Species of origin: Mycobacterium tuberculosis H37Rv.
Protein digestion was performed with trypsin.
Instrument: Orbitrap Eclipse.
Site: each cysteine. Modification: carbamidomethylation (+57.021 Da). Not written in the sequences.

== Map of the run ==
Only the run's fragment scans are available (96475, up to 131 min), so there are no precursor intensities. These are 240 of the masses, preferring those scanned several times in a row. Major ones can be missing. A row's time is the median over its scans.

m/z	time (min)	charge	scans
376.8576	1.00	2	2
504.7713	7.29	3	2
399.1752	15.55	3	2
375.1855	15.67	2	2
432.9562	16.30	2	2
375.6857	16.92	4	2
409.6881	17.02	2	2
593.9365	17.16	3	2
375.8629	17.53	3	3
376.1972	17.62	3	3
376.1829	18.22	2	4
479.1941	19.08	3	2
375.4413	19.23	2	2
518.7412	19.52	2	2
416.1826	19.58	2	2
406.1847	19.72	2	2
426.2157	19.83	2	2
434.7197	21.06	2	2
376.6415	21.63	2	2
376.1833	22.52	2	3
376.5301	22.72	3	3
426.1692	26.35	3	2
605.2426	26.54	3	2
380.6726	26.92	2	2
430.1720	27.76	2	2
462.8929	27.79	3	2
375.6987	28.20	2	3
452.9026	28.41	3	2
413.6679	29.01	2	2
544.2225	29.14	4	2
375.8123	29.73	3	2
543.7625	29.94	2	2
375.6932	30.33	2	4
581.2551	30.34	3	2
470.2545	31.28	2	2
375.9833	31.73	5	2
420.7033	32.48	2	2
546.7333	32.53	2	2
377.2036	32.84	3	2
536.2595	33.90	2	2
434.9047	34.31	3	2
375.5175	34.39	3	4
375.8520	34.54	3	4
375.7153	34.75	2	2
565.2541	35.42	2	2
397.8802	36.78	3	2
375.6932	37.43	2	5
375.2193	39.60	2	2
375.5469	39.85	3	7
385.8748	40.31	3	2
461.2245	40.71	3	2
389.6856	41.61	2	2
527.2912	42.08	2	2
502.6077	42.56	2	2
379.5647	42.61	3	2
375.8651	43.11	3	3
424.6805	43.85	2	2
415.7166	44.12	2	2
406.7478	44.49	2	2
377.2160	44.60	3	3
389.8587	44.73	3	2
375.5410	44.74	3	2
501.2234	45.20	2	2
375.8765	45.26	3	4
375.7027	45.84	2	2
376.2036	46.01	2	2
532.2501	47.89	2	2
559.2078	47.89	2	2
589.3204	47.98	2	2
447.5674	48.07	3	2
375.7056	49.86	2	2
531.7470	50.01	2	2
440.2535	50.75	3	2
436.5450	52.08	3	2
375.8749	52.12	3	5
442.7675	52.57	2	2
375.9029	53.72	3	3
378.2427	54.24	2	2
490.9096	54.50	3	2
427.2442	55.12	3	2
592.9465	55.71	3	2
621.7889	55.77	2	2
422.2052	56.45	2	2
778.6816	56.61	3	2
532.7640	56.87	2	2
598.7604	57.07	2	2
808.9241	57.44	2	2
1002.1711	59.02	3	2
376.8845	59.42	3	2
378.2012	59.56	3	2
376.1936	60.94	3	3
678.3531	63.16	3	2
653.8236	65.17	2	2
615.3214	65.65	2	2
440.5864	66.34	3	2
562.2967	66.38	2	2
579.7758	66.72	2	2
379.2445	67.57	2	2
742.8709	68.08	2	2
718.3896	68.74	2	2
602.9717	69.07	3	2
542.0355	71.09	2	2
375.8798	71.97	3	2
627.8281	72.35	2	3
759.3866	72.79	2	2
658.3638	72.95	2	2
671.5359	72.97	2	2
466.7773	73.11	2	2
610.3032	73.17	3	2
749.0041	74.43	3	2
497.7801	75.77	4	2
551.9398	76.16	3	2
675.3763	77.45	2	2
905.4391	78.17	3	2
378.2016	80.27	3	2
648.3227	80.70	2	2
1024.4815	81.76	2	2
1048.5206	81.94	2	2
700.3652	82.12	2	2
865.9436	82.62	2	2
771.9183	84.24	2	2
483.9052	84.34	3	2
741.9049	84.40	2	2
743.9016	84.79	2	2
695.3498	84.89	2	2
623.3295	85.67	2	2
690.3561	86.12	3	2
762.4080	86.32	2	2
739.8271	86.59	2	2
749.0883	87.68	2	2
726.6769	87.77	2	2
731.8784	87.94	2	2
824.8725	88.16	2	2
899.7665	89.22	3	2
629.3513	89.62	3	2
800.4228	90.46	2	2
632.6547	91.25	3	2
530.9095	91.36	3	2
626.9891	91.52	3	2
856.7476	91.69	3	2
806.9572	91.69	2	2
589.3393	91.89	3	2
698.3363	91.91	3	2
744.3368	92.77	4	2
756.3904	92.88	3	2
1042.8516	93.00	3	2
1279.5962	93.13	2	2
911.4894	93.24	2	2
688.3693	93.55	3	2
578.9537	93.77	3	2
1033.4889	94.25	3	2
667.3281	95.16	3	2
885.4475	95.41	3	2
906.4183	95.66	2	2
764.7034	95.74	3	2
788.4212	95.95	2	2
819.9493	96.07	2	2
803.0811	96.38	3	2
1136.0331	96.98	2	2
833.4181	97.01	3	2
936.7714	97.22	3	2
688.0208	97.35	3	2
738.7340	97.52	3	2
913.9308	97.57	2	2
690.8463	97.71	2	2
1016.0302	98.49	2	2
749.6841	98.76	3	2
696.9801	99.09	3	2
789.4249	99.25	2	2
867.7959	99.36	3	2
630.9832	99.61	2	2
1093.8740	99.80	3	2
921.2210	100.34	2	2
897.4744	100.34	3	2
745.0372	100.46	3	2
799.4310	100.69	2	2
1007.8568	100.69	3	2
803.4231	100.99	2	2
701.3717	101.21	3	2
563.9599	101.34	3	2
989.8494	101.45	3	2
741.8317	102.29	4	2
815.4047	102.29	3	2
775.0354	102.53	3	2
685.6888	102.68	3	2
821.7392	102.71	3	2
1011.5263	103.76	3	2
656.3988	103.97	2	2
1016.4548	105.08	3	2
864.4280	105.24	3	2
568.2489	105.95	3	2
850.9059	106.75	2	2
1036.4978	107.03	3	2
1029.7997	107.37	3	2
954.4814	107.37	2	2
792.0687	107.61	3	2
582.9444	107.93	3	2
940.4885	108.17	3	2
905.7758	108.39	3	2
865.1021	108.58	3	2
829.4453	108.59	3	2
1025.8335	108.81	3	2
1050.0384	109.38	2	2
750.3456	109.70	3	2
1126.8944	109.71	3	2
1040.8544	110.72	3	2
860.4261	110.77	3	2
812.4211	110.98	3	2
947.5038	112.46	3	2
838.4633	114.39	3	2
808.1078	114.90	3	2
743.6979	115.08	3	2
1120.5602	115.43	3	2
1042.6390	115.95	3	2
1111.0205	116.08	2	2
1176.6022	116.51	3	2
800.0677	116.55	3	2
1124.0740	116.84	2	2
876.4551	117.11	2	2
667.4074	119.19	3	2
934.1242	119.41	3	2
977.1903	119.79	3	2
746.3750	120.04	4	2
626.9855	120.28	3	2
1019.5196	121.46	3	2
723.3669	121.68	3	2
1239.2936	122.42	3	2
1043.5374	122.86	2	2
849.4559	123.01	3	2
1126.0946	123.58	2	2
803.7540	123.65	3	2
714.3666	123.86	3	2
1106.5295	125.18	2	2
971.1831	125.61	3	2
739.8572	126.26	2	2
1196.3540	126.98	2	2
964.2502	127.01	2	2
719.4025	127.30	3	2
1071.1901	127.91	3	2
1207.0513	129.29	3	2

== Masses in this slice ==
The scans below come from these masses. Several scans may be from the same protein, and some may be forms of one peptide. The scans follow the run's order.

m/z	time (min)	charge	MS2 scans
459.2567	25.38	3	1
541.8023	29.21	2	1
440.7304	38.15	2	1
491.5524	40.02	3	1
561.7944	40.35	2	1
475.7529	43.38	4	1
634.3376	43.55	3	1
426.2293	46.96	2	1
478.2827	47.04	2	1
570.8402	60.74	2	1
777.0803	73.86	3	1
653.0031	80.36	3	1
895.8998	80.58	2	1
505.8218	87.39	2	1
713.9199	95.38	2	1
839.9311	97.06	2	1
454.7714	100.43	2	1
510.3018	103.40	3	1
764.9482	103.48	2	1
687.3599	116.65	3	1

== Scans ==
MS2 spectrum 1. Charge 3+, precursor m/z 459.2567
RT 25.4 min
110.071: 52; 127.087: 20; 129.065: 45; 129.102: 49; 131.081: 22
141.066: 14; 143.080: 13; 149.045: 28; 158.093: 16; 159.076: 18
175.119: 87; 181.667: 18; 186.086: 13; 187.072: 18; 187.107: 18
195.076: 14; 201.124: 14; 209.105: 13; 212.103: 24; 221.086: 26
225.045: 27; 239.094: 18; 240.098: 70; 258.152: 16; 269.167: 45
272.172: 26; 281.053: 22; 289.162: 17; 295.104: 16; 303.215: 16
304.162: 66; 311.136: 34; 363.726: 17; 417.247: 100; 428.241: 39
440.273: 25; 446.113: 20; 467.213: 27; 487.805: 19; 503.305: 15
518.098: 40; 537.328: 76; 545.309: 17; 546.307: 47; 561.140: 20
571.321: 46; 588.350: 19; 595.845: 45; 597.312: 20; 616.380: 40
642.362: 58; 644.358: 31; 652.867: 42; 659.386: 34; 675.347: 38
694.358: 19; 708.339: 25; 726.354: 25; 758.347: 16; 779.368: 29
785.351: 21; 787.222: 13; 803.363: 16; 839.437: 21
Leading candidate: ANTDRPALPHKR
How sure: 99%
Protein: NADH-quinone oxidoreductase subunit I (nuoI, P9WJG9)
Marked peaks: imm. H = 110.071, a2 = 158.093, y1 = 175.119, b2 = 186.086, y4^2+ = 269.167, y2 = 303.215, y3 = 440.273, y8^2+ = 487.805, y4 = 537.328, y10^2+ = 595.845, y11-17^2+ = 644.358, y11^2+ = 652.867, b7-18 = 708.339, b7 = 726.354, b8 = 839.437

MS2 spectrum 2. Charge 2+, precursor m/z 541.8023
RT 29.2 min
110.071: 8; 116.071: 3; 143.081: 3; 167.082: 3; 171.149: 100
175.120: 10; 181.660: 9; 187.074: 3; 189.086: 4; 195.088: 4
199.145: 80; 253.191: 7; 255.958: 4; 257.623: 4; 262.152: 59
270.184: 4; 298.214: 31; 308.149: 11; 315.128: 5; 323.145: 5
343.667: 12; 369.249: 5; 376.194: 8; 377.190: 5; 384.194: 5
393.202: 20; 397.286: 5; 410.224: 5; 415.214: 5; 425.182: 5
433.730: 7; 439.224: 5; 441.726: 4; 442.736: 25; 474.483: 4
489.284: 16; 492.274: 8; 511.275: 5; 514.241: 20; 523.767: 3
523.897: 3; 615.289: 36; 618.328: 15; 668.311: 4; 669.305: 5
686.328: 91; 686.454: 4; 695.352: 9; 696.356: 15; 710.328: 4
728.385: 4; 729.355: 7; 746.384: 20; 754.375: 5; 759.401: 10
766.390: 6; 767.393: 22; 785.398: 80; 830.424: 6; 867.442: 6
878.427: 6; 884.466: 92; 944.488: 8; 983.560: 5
Leading candidate: VVVVATHDSR
How sure: 99%
Protein: Uncharacterized ABC transporter ATP-binding protein Rv2564 (Rv2564, P9WQI5) (or a close relative)
Marked peaks: imm. H = 110.071, a2 = 171.149, y1 = 175.120, b2 = 199.145, y2 = 262.152, int(VVA) = 270.184, b3 = 298.214, y5^2+ = 308.149, y6^2+ = 343.667, y7-18^2+ = 384.194, y7^2+ = 393.202, b4 = 397.286, int(ATHD) = 425.182, y8-18^2+ = 433.730, y8^2+ = 442.736, y9^2+ = 492.274, y4 = 514.241, y5 = 615.289, y6-18 = 668.311, y6-17 = 669.305, y6 = 686.328, y7-18 = 767.393, y7 = 785.398, y8-17 = 867.442, y8 = 884.466

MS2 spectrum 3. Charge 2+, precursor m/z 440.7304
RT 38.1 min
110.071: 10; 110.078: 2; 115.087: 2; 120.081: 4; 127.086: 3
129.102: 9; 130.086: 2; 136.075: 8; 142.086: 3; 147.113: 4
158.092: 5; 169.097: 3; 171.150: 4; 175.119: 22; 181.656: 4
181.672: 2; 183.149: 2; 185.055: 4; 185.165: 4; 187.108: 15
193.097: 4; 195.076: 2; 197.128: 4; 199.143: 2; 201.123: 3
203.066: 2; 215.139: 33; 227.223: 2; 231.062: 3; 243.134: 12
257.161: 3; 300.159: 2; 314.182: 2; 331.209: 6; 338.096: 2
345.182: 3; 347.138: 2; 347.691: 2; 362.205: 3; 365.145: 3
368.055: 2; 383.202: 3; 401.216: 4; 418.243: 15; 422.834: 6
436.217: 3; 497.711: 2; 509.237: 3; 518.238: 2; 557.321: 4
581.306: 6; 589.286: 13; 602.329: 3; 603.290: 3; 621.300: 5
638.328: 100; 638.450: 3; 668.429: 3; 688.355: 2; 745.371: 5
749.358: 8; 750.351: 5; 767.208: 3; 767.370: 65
Leading candidate: IEGYSGVR
How sure: 99%
Protein: 2,5-diamino-6-ribosylamino-4(3H)-pyrimidinone 5'-phosphate reductase (ribD2, A0A045IH52)
Marked peaks: imm. Y = 136.075, y1-17 = 158.092, y1 = 175.119, a2 = 215.139, b2 = 243.134, y2-17 = 257.161, b3 = 300.159, y3-17 = 314.182, y3 = 331.209, int(GYSG) = 365.145, y4-17 = 401.216, y4 = 418.243, y5 = 581.306, y6-17 = 621.300, y6 = 638.328, y7-18 = 749.358, y7-17 = 750.351, y7 = 767.370

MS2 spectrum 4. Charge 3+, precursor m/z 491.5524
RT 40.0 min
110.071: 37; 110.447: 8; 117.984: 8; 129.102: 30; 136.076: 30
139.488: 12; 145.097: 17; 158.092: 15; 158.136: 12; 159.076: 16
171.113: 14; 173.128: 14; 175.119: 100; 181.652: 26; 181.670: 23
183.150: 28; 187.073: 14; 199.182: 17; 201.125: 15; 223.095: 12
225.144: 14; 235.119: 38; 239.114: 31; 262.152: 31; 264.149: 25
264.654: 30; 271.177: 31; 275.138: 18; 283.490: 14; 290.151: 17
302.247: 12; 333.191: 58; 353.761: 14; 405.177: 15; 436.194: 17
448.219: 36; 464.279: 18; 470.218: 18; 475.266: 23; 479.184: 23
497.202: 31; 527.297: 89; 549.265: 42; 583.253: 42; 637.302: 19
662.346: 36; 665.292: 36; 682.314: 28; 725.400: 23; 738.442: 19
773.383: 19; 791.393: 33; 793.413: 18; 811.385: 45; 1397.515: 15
Leading candidate: no reliable match
A peptide near this m/z would explain some peaks: HTGGTEVELTDTGR [z=3] - y1 = 175.119, b2 = 239.114, y3 = 333.191, y5 = 549.265, y6 = 662.346, b7 = 682.314, y7 = 791.393

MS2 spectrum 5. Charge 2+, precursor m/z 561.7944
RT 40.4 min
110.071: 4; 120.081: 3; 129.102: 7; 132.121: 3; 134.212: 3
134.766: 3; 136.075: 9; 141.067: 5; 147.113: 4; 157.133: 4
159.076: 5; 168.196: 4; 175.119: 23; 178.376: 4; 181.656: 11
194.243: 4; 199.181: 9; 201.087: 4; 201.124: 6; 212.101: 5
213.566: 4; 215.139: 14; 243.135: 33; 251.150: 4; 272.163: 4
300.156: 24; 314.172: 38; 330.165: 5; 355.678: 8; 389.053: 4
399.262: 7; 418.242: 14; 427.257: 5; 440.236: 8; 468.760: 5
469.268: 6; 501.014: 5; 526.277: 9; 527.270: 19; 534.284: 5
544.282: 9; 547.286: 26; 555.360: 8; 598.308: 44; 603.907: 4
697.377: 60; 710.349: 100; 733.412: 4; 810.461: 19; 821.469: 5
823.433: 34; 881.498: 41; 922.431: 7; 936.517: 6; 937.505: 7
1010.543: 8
Leading candidate: ADLIYEKDR
How sure: 99%
Protein: NADH-quinone oxidoreductase subunit I (nuoI, P9WJG9)
Marked peaks: imm. Y = 136.075, a2 = 159.076, y1 = 175.119, a3 = 272.163, b3 = 300.156, y5^2+ = 355.678, y3 = 418.242, y7^2+ = 468.760, y8^2+ = 526.277, y4 = 547.286, y5 = 710.349, y6 = 823.433, y7 = 936.517
Apparently also in the isolation window: IEAIVASGAHR [z=2] - b2 = 243.135, b3 = 314.172, b4 = 427.257, y4 = 440.236, y5 = 527.270, y6 = 598.308, y7 = 697.377, y8 = 810.461, y9 = 881.498, y10 = 1010.543

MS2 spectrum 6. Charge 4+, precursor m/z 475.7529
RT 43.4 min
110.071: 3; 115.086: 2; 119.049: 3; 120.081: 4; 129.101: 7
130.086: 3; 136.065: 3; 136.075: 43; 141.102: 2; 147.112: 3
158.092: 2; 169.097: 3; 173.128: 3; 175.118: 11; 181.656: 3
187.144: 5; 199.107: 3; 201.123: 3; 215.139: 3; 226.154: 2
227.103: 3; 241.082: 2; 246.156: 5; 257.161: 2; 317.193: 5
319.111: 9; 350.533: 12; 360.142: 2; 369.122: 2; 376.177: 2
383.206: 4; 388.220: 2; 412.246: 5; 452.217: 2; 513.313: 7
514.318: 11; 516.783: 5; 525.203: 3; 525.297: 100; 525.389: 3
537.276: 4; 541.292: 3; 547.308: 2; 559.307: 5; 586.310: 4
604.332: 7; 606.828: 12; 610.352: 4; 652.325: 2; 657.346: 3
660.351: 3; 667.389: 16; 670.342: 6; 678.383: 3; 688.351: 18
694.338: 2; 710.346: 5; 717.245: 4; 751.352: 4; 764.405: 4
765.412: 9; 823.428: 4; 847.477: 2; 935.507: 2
Leading candidate: KTVTEEYPERPGPVAAR
How sure: 99%
Protein: NADH-quinone oxidoreductase subunit I (nuoI, P9WJG9)
Marked peaks: imm. Y = 136.075, y1-17 = 158.092, int(TV-28) = 173.128, y1 = 175.118, int(PE-28) = 199.107, int(TV) = 201.123, int(PE) = 227.103, y2 = 246.156, y5^2+ = 257.161, y3 = 317.193, y10^3+ = 350.533, int(TEE) = 360.142, int(PER) = 383.206, y8^2+ = 412.246, y5 = 513.313, y10-17^2+ = 516.783, y10^2+ = 525.297, int(PERPG) = 537.276, b5 = 559.307, y11^2+ = 606.828, a6 = 660.351, y7 = 667.389, b6-18 = 670.342, b6 = 688.351, y9-17 = 935.507

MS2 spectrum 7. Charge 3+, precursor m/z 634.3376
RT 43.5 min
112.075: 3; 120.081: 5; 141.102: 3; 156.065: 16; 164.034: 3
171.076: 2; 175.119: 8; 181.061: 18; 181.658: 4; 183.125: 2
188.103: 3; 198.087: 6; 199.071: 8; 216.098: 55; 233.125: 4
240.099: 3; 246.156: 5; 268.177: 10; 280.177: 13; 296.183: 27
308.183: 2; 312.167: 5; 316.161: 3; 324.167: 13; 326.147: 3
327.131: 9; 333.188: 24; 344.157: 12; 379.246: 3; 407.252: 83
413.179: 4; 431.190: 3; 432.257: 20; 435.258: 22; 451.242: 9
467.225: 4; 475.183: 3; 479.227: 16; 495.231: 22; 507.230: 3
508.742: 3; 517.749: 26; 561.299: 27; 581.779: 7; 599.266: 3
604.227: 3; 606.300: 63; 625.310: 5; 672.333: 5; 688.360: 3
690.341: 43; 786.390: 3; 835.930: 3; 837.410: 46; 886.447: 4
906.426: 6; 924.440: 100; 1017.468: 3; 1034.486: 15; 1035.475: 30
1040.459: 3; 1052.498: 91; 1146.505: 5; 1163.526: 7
Leading candidate: KTVTEEYPERPGPVAAR via the M+1 peak
How sure: 50%
Protein: NADH-quinone oxidoreductase subunit I (nuoI, P9WJG9), if the peptide is right
Marked peaks: y1 = 175.119, y2 = 246.156, b6 = 688.360, y14^2+ = 786.390, y15^2+ = 835.930, y16^2+ = 886.447

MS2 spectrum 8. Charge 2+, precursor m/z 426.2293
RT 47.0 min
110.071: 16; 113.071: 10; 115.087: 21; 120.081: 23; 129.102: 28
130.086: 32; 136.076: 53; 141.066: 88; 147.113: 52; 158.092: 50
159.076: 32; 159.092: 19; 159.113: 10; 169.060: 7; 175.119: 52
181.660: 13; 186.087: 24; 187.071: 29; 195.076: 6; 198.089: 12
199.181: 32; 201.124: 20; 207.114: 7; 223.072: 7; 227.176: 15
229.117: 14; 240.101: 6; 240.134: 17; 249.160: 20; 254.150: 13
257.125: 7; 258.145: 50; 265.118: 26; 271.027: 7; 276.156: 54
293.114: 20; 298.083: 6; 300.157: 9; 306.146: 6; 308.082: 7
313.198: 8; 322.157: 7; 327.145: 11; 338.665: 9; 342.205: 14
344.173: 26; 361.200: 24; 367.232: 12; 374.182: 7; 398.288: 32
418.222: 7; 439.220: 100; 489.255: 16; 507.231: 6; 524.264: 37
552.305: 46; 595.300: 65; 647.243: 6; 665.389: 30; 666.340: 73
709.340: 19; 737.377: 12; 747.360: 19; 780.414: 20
Relative to scan 5, the neutral mass is about 271.13 Da lighter. The peaks in common include scan 5's b3. Moved by the same mass: scan 5's y3 to 147.113 (y1 here), y4 to 276.156 (y2 here), y5 to 439.220 (y3 here), y6 to 552.305 (y4 here), y7 to 665.389 (y5 here).
Leading candidate: ADLIYEK
How sure: 99%
Protein: NADH-quinone oxidoreductase subunit I (nuoI, P9WJG9)
Marked peaks: y1-18 = 129.102, y1-17 = 130.086, imm. Y = 136.076, y1 = 147.113, a2 = 159.076, b2-18 = 169.060, b2 = 187.071, y2-18 = 258.145, y2 = 276.156, b3 = 300.157, int(DLI) = 342.205, y3 = 439.220, y4 = 552.305, y5 = 665.389, y6 = 780.414

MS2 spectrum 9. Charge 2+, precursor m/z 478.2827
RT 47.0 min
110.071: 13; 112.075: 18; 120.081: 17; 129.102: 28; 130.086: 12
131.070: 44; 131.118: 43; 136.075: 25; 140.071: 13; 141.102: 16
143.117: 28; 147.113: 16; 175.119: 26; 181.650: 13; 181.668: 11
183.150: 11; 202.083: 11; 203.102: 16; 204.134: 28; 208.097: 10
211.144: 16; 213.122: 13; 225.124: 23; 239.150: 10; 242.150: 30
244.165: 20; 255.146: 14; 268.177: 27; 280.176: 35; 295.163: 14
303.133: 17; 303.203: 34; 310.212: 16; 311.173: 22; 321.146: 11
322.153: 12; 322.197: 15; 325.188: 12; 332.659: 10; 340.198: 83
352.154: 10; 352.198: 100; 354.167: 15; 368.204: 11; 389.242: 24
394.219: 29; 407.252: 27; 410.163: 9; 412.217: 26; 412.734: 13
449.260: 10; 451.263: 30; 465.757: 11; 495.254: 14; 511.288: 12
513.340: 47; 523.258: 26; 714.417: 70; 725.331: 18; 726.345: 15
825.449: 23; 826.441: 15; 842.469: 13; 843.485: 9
Leading candidate: LQSNPLVGK
How sure: 99%
Protein: Probable methyltransferase (Rv1523, Q50584)
Marked peaks: y1-18 = 129.102, y1-17 = 130.086, y1 = 147.113, y2 = 204.134, b2-17 = 225.124, b2 = 242.150, y3 = 303.203, int(PLV) = 310.212, b3-18 = 311.173, int(NPL) = 325.188, int(SNPL) = 412.217, y8-18^2+ = 412.734, y5 = 513.340, b5-17 = 523.258, y7 = 714.417, y8-17 = 825.449, y8 = 842.469

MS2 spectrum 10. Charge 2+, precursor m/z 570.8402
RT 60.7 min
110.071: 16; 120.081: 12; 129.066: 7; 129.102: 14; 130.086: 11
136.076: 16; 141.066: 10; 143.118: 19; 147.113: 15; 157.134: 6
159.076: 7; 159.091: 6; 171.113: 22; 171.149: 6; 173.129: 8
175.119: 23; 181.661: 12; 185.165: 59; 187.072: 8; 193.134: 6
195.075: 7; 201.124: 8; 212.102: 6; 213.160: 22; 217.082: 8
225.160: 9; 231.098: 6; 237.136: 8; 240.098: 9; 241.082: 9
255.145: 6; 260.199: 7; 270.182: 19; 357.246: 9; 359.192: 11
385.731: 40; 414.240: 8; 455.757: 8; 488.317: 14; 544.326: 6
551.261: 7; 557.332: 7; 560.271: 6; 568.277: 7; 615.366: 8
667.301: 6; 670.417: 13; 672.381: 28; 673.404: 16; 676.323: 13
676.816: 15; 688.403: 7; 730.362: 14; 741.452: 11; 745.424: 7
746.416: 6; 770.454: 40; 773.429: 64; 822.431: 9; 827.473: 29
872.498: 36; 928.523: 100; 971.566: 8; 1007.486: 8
Leading candidate: IVTGPGQVLTR
How sure: 99%
Protein: 2,5-diamino-6-ribosylamino-4(3H)-pyrimidinone 5'-phosphate reductase (ribD2, A0A045IH52)
Marked peaks: y1 = 175.119, a2 = 185.165, int(GPG) = 212.102, b2 = 213.160, y7^2+ = 385.731, y8^2+ = 414.240, y9-18^2+ = 455.757, y4 = 488.317, y6 = 673.404, y7 = 770.454, y8 = 827.473, y9 = 928.523
Apparently also in the isolation window: VAVVTGAAAGLGR [z=2] - b2 = 171.113, b3 = 270.182, y8 = 672.381, y9 = 773.429, y10 = 872.498, y11 = 971.566

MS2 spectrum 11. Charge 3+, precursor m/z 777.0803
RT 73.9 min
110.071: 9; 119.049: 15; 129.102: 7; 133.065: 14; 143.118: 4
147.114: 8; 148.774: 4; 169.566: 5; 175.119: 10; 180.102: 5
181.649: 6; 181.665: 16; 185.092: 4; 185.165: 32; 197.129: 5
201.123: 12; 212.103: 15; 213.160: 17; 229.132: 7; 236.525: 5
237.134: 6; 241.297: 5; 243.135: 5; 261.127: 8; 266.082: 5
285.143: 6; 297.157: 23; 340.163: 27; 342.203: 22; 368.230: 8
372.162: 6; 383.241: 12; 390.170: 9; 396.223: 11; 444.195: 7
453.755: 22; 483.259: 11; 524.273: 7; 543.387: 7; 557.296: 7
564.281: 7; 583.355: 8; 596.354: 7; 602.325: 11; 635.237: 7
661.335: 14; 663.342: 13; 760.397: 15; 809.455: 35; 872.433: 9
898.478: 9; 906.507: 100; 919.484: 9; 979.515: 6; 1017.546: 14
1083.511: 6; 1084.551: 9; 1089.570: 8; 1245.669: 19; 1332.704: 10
Leading candidate: VLELM[Oxidation]PAQVSPNQPPETVHVK
How sure: 99%
Protein: Uncharacterized ABC transporter ATP-binding protein Rv2564 (Rv2564, P9WQI5)
Marked peaks: imm. H = 110.071, y1-18 = 129.102, y1 = 147.114, int(SP) = 185.092, a2 = 185.165, int(TV) = 201.123, int(PN) = 212.103, b2 = 213.160, int(VH) = 237.134, int(LE) = 243.135, int(LM[Oxidation]) = 261.127, int(PAQ) = 297.157, int(PNQ) = 340.163, b3 = 342.203, int(ELM[Oxidation]-18) = 372.162, y3 = 383.241, int(ELM[Oxidation]) = 390.170, y7-18^2+ = 396.223, int(M[Oxidation]PAQ) = 444.195, y8^2+ = 453.755, int(PAQVS) = 483.259, int(PPETV) = 524.273, int(PETVH) = 564.281, y5 = 583.355, b5 = 602.325, int(PPETVH) = 661.335, y7 = 809.455, b8 = 898.478, y8 = 906.507, b9-18 = 979.515, y9-17 = 1017.546, y11 = 1245.669, y12 = 1332.704

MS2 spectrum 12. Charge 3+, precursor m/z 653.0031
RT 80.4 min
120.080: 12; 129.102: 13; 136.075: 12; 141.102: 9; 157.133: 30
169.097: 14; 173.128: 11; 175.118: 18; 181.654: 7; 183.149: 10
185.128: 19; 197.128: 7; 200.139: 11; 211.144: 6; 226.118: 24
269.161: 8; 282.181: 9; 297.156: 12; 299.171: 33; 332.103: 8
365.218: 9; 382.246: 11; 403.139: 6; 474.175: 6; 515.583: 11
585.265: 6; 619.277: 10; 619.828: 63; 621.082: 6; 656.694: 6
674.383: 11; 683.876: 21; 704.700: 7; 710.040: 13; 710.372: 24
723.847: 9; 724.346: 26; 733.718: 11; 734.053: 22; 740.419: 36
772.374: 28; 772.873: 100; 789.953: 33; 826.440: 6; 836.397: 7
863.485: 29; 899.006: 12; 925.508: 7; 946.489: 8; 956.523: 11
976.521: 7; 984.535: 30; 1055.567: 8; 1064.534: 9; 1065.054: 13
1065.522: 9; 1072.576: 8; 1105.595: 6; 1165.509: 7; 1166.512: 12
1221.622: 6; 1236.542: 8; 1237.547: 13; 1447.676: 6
Leading candidate: no confident match

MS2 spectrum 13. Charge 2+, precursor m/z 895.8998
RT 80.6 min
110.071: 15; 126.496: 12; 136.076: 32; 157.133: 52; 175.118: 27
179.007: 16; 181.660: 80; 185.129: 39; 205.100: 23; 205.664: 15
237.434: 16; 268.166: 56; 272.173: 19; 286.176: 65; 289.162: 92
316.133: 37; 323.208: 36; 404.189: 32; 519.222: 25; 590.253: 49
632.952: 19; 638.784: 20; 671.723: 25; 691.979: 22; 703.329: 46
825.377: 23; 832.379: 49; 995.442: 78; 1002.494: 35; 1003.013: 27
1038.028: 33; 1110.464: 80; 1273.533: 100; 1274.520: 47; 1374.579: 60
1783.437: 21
Leading candidate: ALTMTYDYELADDNR
How sure: 99%
Protein: NADH-quinone oxidoreductase subunit I (nuoI, P9WJG9)
Marked peaks: imm. Y = 136.076, a2 = 157.133, y1 = 175.118, b2 = 185.129, b3-18 = 268.166, b3 = 286.176, y2 = 289.162, y3 = 404.189, y5 = 590.253, y7 = 832.379, y8 = 995.442, y9 = 1110.464, y10 = 1273.533, y11 = 1374.579

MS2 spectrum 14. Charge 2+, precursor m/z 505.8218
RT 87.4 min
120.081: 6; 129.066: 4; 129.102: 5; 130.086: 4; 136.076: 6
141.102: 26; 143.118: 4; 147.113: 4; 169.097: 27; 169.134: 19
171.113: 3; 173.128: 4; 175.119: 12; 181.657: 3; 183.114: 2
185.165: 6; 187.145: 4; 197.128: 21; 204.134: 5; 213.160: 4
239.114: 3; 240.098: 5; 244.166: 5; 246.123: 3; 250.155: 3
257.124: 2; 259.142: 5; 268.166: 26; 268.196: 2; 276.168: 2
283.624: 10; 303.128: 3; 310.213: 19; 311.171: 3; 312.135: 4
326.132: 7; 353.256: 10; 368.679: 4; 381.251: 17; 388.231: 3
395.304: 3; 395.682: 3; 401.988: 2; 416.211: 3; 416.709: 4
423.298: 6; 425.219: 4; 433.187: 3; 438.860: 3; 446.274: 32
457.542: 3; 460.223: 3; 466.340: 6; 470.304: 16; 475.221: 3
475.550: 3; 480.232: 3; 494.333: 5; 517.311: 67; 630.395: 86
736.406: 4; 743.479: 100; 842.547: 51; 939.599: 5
Leading candidate: APVLLAGLTR
How sure: 99%
Protein: Probable methyltransferase (Rv1523, Q50584)
Marked peaks: int(AG) = 129.066, a2 = 141.102, int(GL-28) = 143.118, b2 = 169.097, int(PV-28) = 169.134, int(GL) = 171.113, y1 = 175.119, int(VL-28) = 185.165, int(PV) = 197.128, int(VL) = 213.160, b3-18 = 250.155, y2-17 = 259.142, b3 = 268.166, y2 = 276.168, int(PVL) = 310.213, a4 = 353.256, b4 = 381.251, int(PVLL) = 423.298, y4 = 446.274, a5 = 466.340, y9^2+ = 470.304, b5 = 494.333, y5 = 517.311, y6 = 630.395, y7 = 743.479, y8 = 842.547, y9 = 939.599

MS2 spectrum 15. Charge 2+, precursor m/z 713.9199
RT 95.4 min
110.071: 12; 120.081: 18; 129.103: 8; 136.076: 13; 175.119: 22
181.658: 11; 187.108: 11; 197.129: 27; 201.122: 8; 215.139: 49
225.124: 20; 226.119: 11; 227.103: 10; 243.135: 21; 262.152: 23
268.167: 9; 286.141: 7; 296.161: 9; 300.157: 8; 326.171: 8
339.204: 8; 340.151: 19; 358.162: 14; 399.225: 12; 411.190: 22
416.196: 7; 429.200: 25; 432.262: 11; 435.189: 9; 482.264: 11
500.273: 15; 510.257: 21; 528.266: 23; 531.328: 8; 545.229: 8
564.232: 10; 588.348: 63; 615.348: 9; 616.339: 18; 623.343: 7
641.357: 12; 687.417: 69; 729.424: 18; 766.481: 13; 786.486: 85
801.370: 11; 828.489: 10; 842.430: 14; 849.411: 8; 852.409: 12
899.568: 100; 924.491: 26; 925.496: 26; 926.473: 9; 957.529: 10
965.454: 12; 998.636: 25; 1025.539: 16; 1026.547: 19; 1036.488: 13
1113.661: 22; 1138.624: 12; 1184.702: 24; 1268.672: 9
Leading candidate: ELADVIVVGVGTVR
How sure: 99%
Protein: 2,5-diamino-6-ribosylamino-4(3H)-pyrimidinone 5'-phosphate reductase (ribD2, A0A045IH52)
Marked peaks: y1 = 175.119, int(TV) = 201.122, a2 = 215.139, b2-18 = 225.124, b2 = 243.135, int(ADV) = 286.141, b3-18 = 296.161, int(LAD) = 300.157, int(LADV) = 399.225, b4-18 = 411.190, b4 = 429.200, y4 = 432.262, a5 = 500.273, b5-18 = 510.257, b5 = 528.266, y5 = 531.328, y6 = 588.348, b6-18 = 623.343, b6 = 641.357, y7 = 687.417, y8 = 786.486, y9 = 899.568, y10 = 998.636, y11 = 1113.661, y12 = 1184.702

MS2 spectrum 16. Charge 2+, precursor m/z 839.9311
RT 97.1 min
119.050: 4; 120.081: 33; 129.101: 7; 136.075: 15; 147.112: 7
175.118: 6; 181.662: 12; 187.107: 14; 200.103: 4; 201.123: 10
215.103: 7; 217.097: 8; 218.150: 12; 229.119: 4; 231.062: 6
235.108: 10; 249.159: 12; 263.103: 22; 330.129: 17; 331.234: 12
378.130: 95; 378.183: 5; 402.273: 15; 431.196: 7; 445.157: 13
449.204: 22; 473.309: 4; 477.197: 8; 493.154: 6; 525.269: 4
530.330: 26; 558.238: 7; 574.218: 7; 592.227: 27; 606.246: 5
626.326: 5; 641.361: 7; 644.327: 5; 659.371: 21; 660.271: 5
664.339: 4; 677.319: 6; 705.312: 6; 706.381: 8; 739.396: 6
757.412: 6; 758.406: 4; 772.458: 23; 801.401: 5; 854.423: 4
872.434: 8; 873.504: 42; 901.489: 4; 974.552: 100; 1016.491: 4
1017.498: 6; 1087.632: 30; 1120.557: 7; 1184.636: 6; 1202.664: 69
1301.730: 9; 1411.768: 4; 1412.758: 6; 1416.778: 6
Leading candidate: FDDVDITTLEGAALAK
How sure: 99%
Protein: Uncharacterized ABC transporter ATP-binding protein Rv2564 (Rv2564, P9WQI5)
Marked peaks: imm. F = 120.081, y1-18 = 129.101, y1 = 147.112, int(DV-28) = 187.107, int(GAA) = 200.103, y2-17 = 201.123, int(DV) = 215.103, y2 = 218.150, int(DI) = 229.119, int(DD) = 231.062, a2 = 235.108, b2 = 263.103, int(DDV) = 330.129, y3 = 331.234, b3 = 378.130, y4 = 402.273, int(DDVD) = 445.157, a4 = 449.204, y5 = 473.309, b4 = 477.197, y6 = 530.330, b5-18 = 574.218, b5 = 592.227, y7-18 = 641.361, y7 = 659.371, a6 = 677.319, b6 = 705.312, y8 = 772.458, y9 = 873.504, y10 = 974.552, y11 = 1087.632, y12 = 1202.664, y13 = 1301.730

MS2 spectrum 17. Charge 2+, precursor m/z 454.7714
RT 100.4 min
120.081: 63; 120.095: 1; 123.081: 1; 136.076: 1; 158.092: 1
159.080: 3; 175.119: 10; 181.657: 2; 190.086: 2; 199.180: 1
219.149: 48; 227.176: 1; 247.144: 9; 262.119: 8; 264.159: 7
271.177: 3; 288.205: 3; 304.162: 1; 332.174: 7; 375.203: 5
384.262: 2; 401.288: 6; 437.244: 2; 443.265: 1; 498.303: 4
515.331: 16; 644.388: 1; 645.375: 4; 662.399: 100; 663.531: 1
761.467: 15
Leading candidate: FVFNLLR
How sure: 99%
Protein: 2,5-diamino-6-ribosylamino-4(3H)-pyrimidinone 5'-phosphate reductase (ribD2, A0A045IH52)
Marked peaks: imm. F = 120.081, y1-17 = 158.092, y1 = 175.119, int(LL-28) = 199.180, a2 = 219.149, int(LL) = 227.176, b2 = 247.144, int(FN) = 262.119, y2-17 = 271.177, y2 = 288.205, int(FNL) = 375.203, y3-17 = 384.262, y3 = 401.288, y4-17 = 498.303, y4 = 515.331, y5-17 = 645.375, y5 = 662.399, y6 = 761.467

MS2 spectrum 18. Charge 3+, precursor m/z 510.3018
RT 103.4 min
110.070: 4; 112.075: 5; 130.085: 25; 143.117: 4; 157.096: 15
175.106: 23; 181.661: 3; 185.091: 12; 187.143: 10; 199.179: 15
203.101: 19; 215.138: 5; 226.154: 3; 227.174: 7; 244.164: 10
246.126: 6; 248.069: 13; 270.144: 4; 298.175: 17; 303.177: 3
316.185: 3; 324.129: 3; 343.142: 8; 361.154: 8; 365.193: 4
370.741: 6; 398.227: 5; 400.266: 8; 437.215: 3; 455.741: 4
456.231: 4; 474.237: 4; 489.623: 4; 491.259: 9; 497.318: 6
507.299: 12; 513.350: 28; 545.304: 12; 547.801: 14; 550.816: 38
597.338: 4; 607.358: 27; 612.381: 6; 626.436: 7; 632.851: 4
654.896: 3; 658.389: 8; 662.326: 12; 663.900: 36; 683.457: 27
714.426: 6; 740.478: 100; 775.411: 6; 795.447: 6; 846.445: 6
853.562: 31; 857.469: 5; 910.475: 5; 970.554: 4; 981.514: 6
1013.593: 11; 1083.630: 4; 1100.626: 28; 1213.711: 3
Leading candidate: TTLLSCLGGILRPK
How sure: 99%
Protein: Uncharacterized ABC transporter ATP-binding protein Rv2564 (Rv2564, P9WQI5) (or a close relative)
Marked peaks: y1-17 = 130.085, a2 = 175.106, b2-18 = 185.091, int(TL-28) = 187.143, int(LL-28) = 199.179, b2 = 203.101, int(TL) = 215.138, y2-18 = 226.154, int(LL) = 227.174, y2 = 244.164, int(SC) = 248.069, b3-18 = 298.175, b3 = 316.185, int(LSC-18) = 343.142, int(LSC) = 361.154, y7^2+ = 370.741, y3 = 400.266, int(LLSC) = 474.237, y9^2+ = 507.299, y4 = 513.350, y10^2+ = 550.816, y11^2+ = 607.358, y5 = 626.436, y12-18^2+ = 654.896, y12^2+ = 663.900, y6 = 683.457, y13^2+ = 714.426, y7 = 740.478, b8 = 846.445, y8 = 853.562, y9 = 1013.593, y10 = 1100.626, y11 = 1213.711

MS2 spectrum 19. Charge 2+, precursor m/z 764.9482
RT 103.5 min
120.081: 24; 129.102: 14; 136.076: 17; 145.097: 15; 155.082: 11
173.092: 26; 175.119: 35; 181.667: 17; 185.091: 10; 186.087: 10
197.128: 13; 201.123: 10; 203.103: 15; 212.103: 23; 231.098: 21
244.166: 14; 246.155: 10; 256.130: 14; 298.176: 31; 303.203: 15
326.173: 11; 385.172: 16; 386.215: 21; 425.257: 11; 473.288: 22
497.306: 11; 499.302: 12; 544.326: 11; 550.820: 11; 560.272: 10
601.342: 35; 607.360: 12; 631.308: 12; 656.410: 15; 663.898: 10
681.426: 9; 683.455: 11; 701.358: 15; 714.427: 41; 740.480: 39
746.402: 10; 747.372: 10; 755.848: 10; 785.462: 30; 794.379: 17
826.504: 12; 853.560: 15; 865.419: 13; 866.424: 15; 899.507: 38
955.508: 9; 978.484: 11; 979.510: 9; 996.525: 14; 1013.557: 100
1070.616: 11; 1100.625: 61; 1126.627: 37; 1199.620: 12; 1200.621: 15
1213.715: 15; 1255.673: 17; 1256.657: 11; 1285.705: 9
The same neutral mass as scan 18, at another charge and at about the same time. The peaks in common include scan 18's y7, y8, y10, y10^2+, y11, y11^2+, y12^2+ and y13^2+.
Leading candidate: TTLLSCLGGILRPK
How sure: 99%
Protein: Uncharacterized ABC transporter ATP-binding protein Rv2564 (Rv2564, P9WQI5) (or a close relative)
Marked peaks: y1-18 = 129.102, b2-18 = 185.091, b2 = 203.103, y2 = 244.166, b3-18 = 298.176, y10^2+ = 550.820, y11^2+ = 607.360, y12^2+ = 663.898, y6 = 683.455, y13^2+ = 714.427, y7 = 740.480, y8 = 853.560, y10 = 1100.625, y11 = 1213.715

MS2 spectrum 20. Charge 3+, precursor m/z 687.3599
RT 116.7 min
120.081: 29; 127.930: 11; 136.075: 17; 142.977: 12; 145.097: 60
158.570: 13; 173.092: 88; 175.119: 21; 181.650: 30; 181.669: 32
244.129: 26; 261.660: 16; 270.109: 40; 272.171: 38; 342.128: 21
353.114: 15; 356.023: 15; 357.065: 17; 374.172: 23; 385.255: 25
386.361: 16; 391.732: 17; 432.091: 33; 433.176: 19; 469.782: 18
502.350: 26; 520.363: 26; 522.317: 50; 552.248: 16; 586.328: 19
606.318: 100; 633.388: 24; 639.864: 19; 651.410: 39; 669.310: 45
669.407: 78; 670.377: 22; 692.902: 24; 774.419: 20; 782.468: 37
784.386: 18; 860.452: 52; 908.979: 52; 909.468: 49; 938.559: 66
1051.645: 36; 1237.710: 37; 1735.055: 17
Leading candidate: TAAPGDYFGEIGVLFHLPR
How sure: 99%
Protein: Uncharacterized ABC transporter ATP-binding protein Rv2564 (Rv2564, P9WQI5)
Marked peaks: imm. F = 120.081, imm. Y = 136.075, a2 = 145.097, b2 = 173.092, y1 = 175.119, b3 = 244.129, y4^2+ = 261.660, int(PGD) = 270.109, y2 = 272.171, y3 = 385.255, y6^2+ = 391.732, y8^2+ = 469.782, y4 = 522.317, y16^3+ = 606.318, y12^2+ = 692.902, y13^2+ = 774.419, y6 = 782.468, y15^2+ = 860.452, y16^2+ = 908.979, y8 = 938.559, y9 = 1051.645, y11 = 1237.710

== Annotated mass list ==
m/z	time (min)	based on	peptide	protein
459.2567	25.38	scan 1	ANTDRPALPHKR	nuoI
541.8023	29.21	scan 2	VVVVATHDSR	Rv2564 (or a close relative)
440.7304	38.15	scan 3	IEGYSGVR	ribD2
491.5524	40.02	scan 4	unknown	-
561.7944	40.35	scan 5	ADLIYEKDR	nuoI
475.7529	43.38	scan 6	KTVTEEYPERPGPVAAR	nuoI
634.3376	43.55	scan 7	KTVTEEYPERPGPVAAR via the M+1 peak (uncertain)	nuoI, if the peptide is right
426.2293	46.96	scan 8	ADLIYEK	nuoI
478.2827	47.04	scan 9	LQSNPLVGK	Probable methyltransferase (Q50584)
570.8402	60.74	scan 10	IVTGPGQVLTR	ribD2
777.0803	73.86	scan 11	VLELM[Oxidation]PAQVSPNQPPETVHVK	Rv2564
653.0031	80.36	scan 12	unknown	-
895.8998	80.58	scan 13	ALTMTYDYELADDNR	nuoI
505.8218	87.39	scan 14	APVLLAGLTR	Probable methyltransferase (Q50584)
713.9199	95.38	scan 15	ELADVIVVGVGTVR	ribD2
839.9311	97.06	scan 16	FDDVDITTLEGAALAK	Rv2564
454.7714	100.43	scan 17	FVFNLLR	ribD2
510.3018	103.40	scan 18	TTLLSCLGGILRPK	Rv2564 (or a close relative)
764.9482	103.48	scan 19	TTLLSCLGGILRPK	Rv2564 (or a close relative)
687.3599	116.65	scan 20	TAAPGDYFGEIGVLFHLPR	Rv2564

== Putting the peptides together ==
- Scans 1, 5, 6, 8 and 13: 5 peptides of NADH-quinone oxidoreductase subunit I (nuoI, P9WJG9). These scans cover residues 2-13, 48-64 and 140-163 of its 211 residues. Scan 7 may belong here too.
- Scans 2, 11, 16, 18, 19 and 20: 5 peptides of Uncharacterized ABC transporter ATP-binding protein Rv2564 (Rv2564, P9WQI5). These scans cover residues 47-60, 66-81, 195-204, 212-232 and 271-289 of its 330 residues. 2 of the peptides could also come from a close relative.
- Scans 3, 10, 15 and 17: 4 peptides of 2,5-diamino-6-ribosylamino-4(3H)-pyrimidinone 5'-phosphate reductase (ribD2, A0A045IH52). These scans cover residues 69-97 and 227-237 of its 258 residues.
- Scans 9 and 14: 2 peptides of Probable methyltransferase (Rv1523, Q50584). These scans cover residues 93-101 and 312-321 of its 347 residues.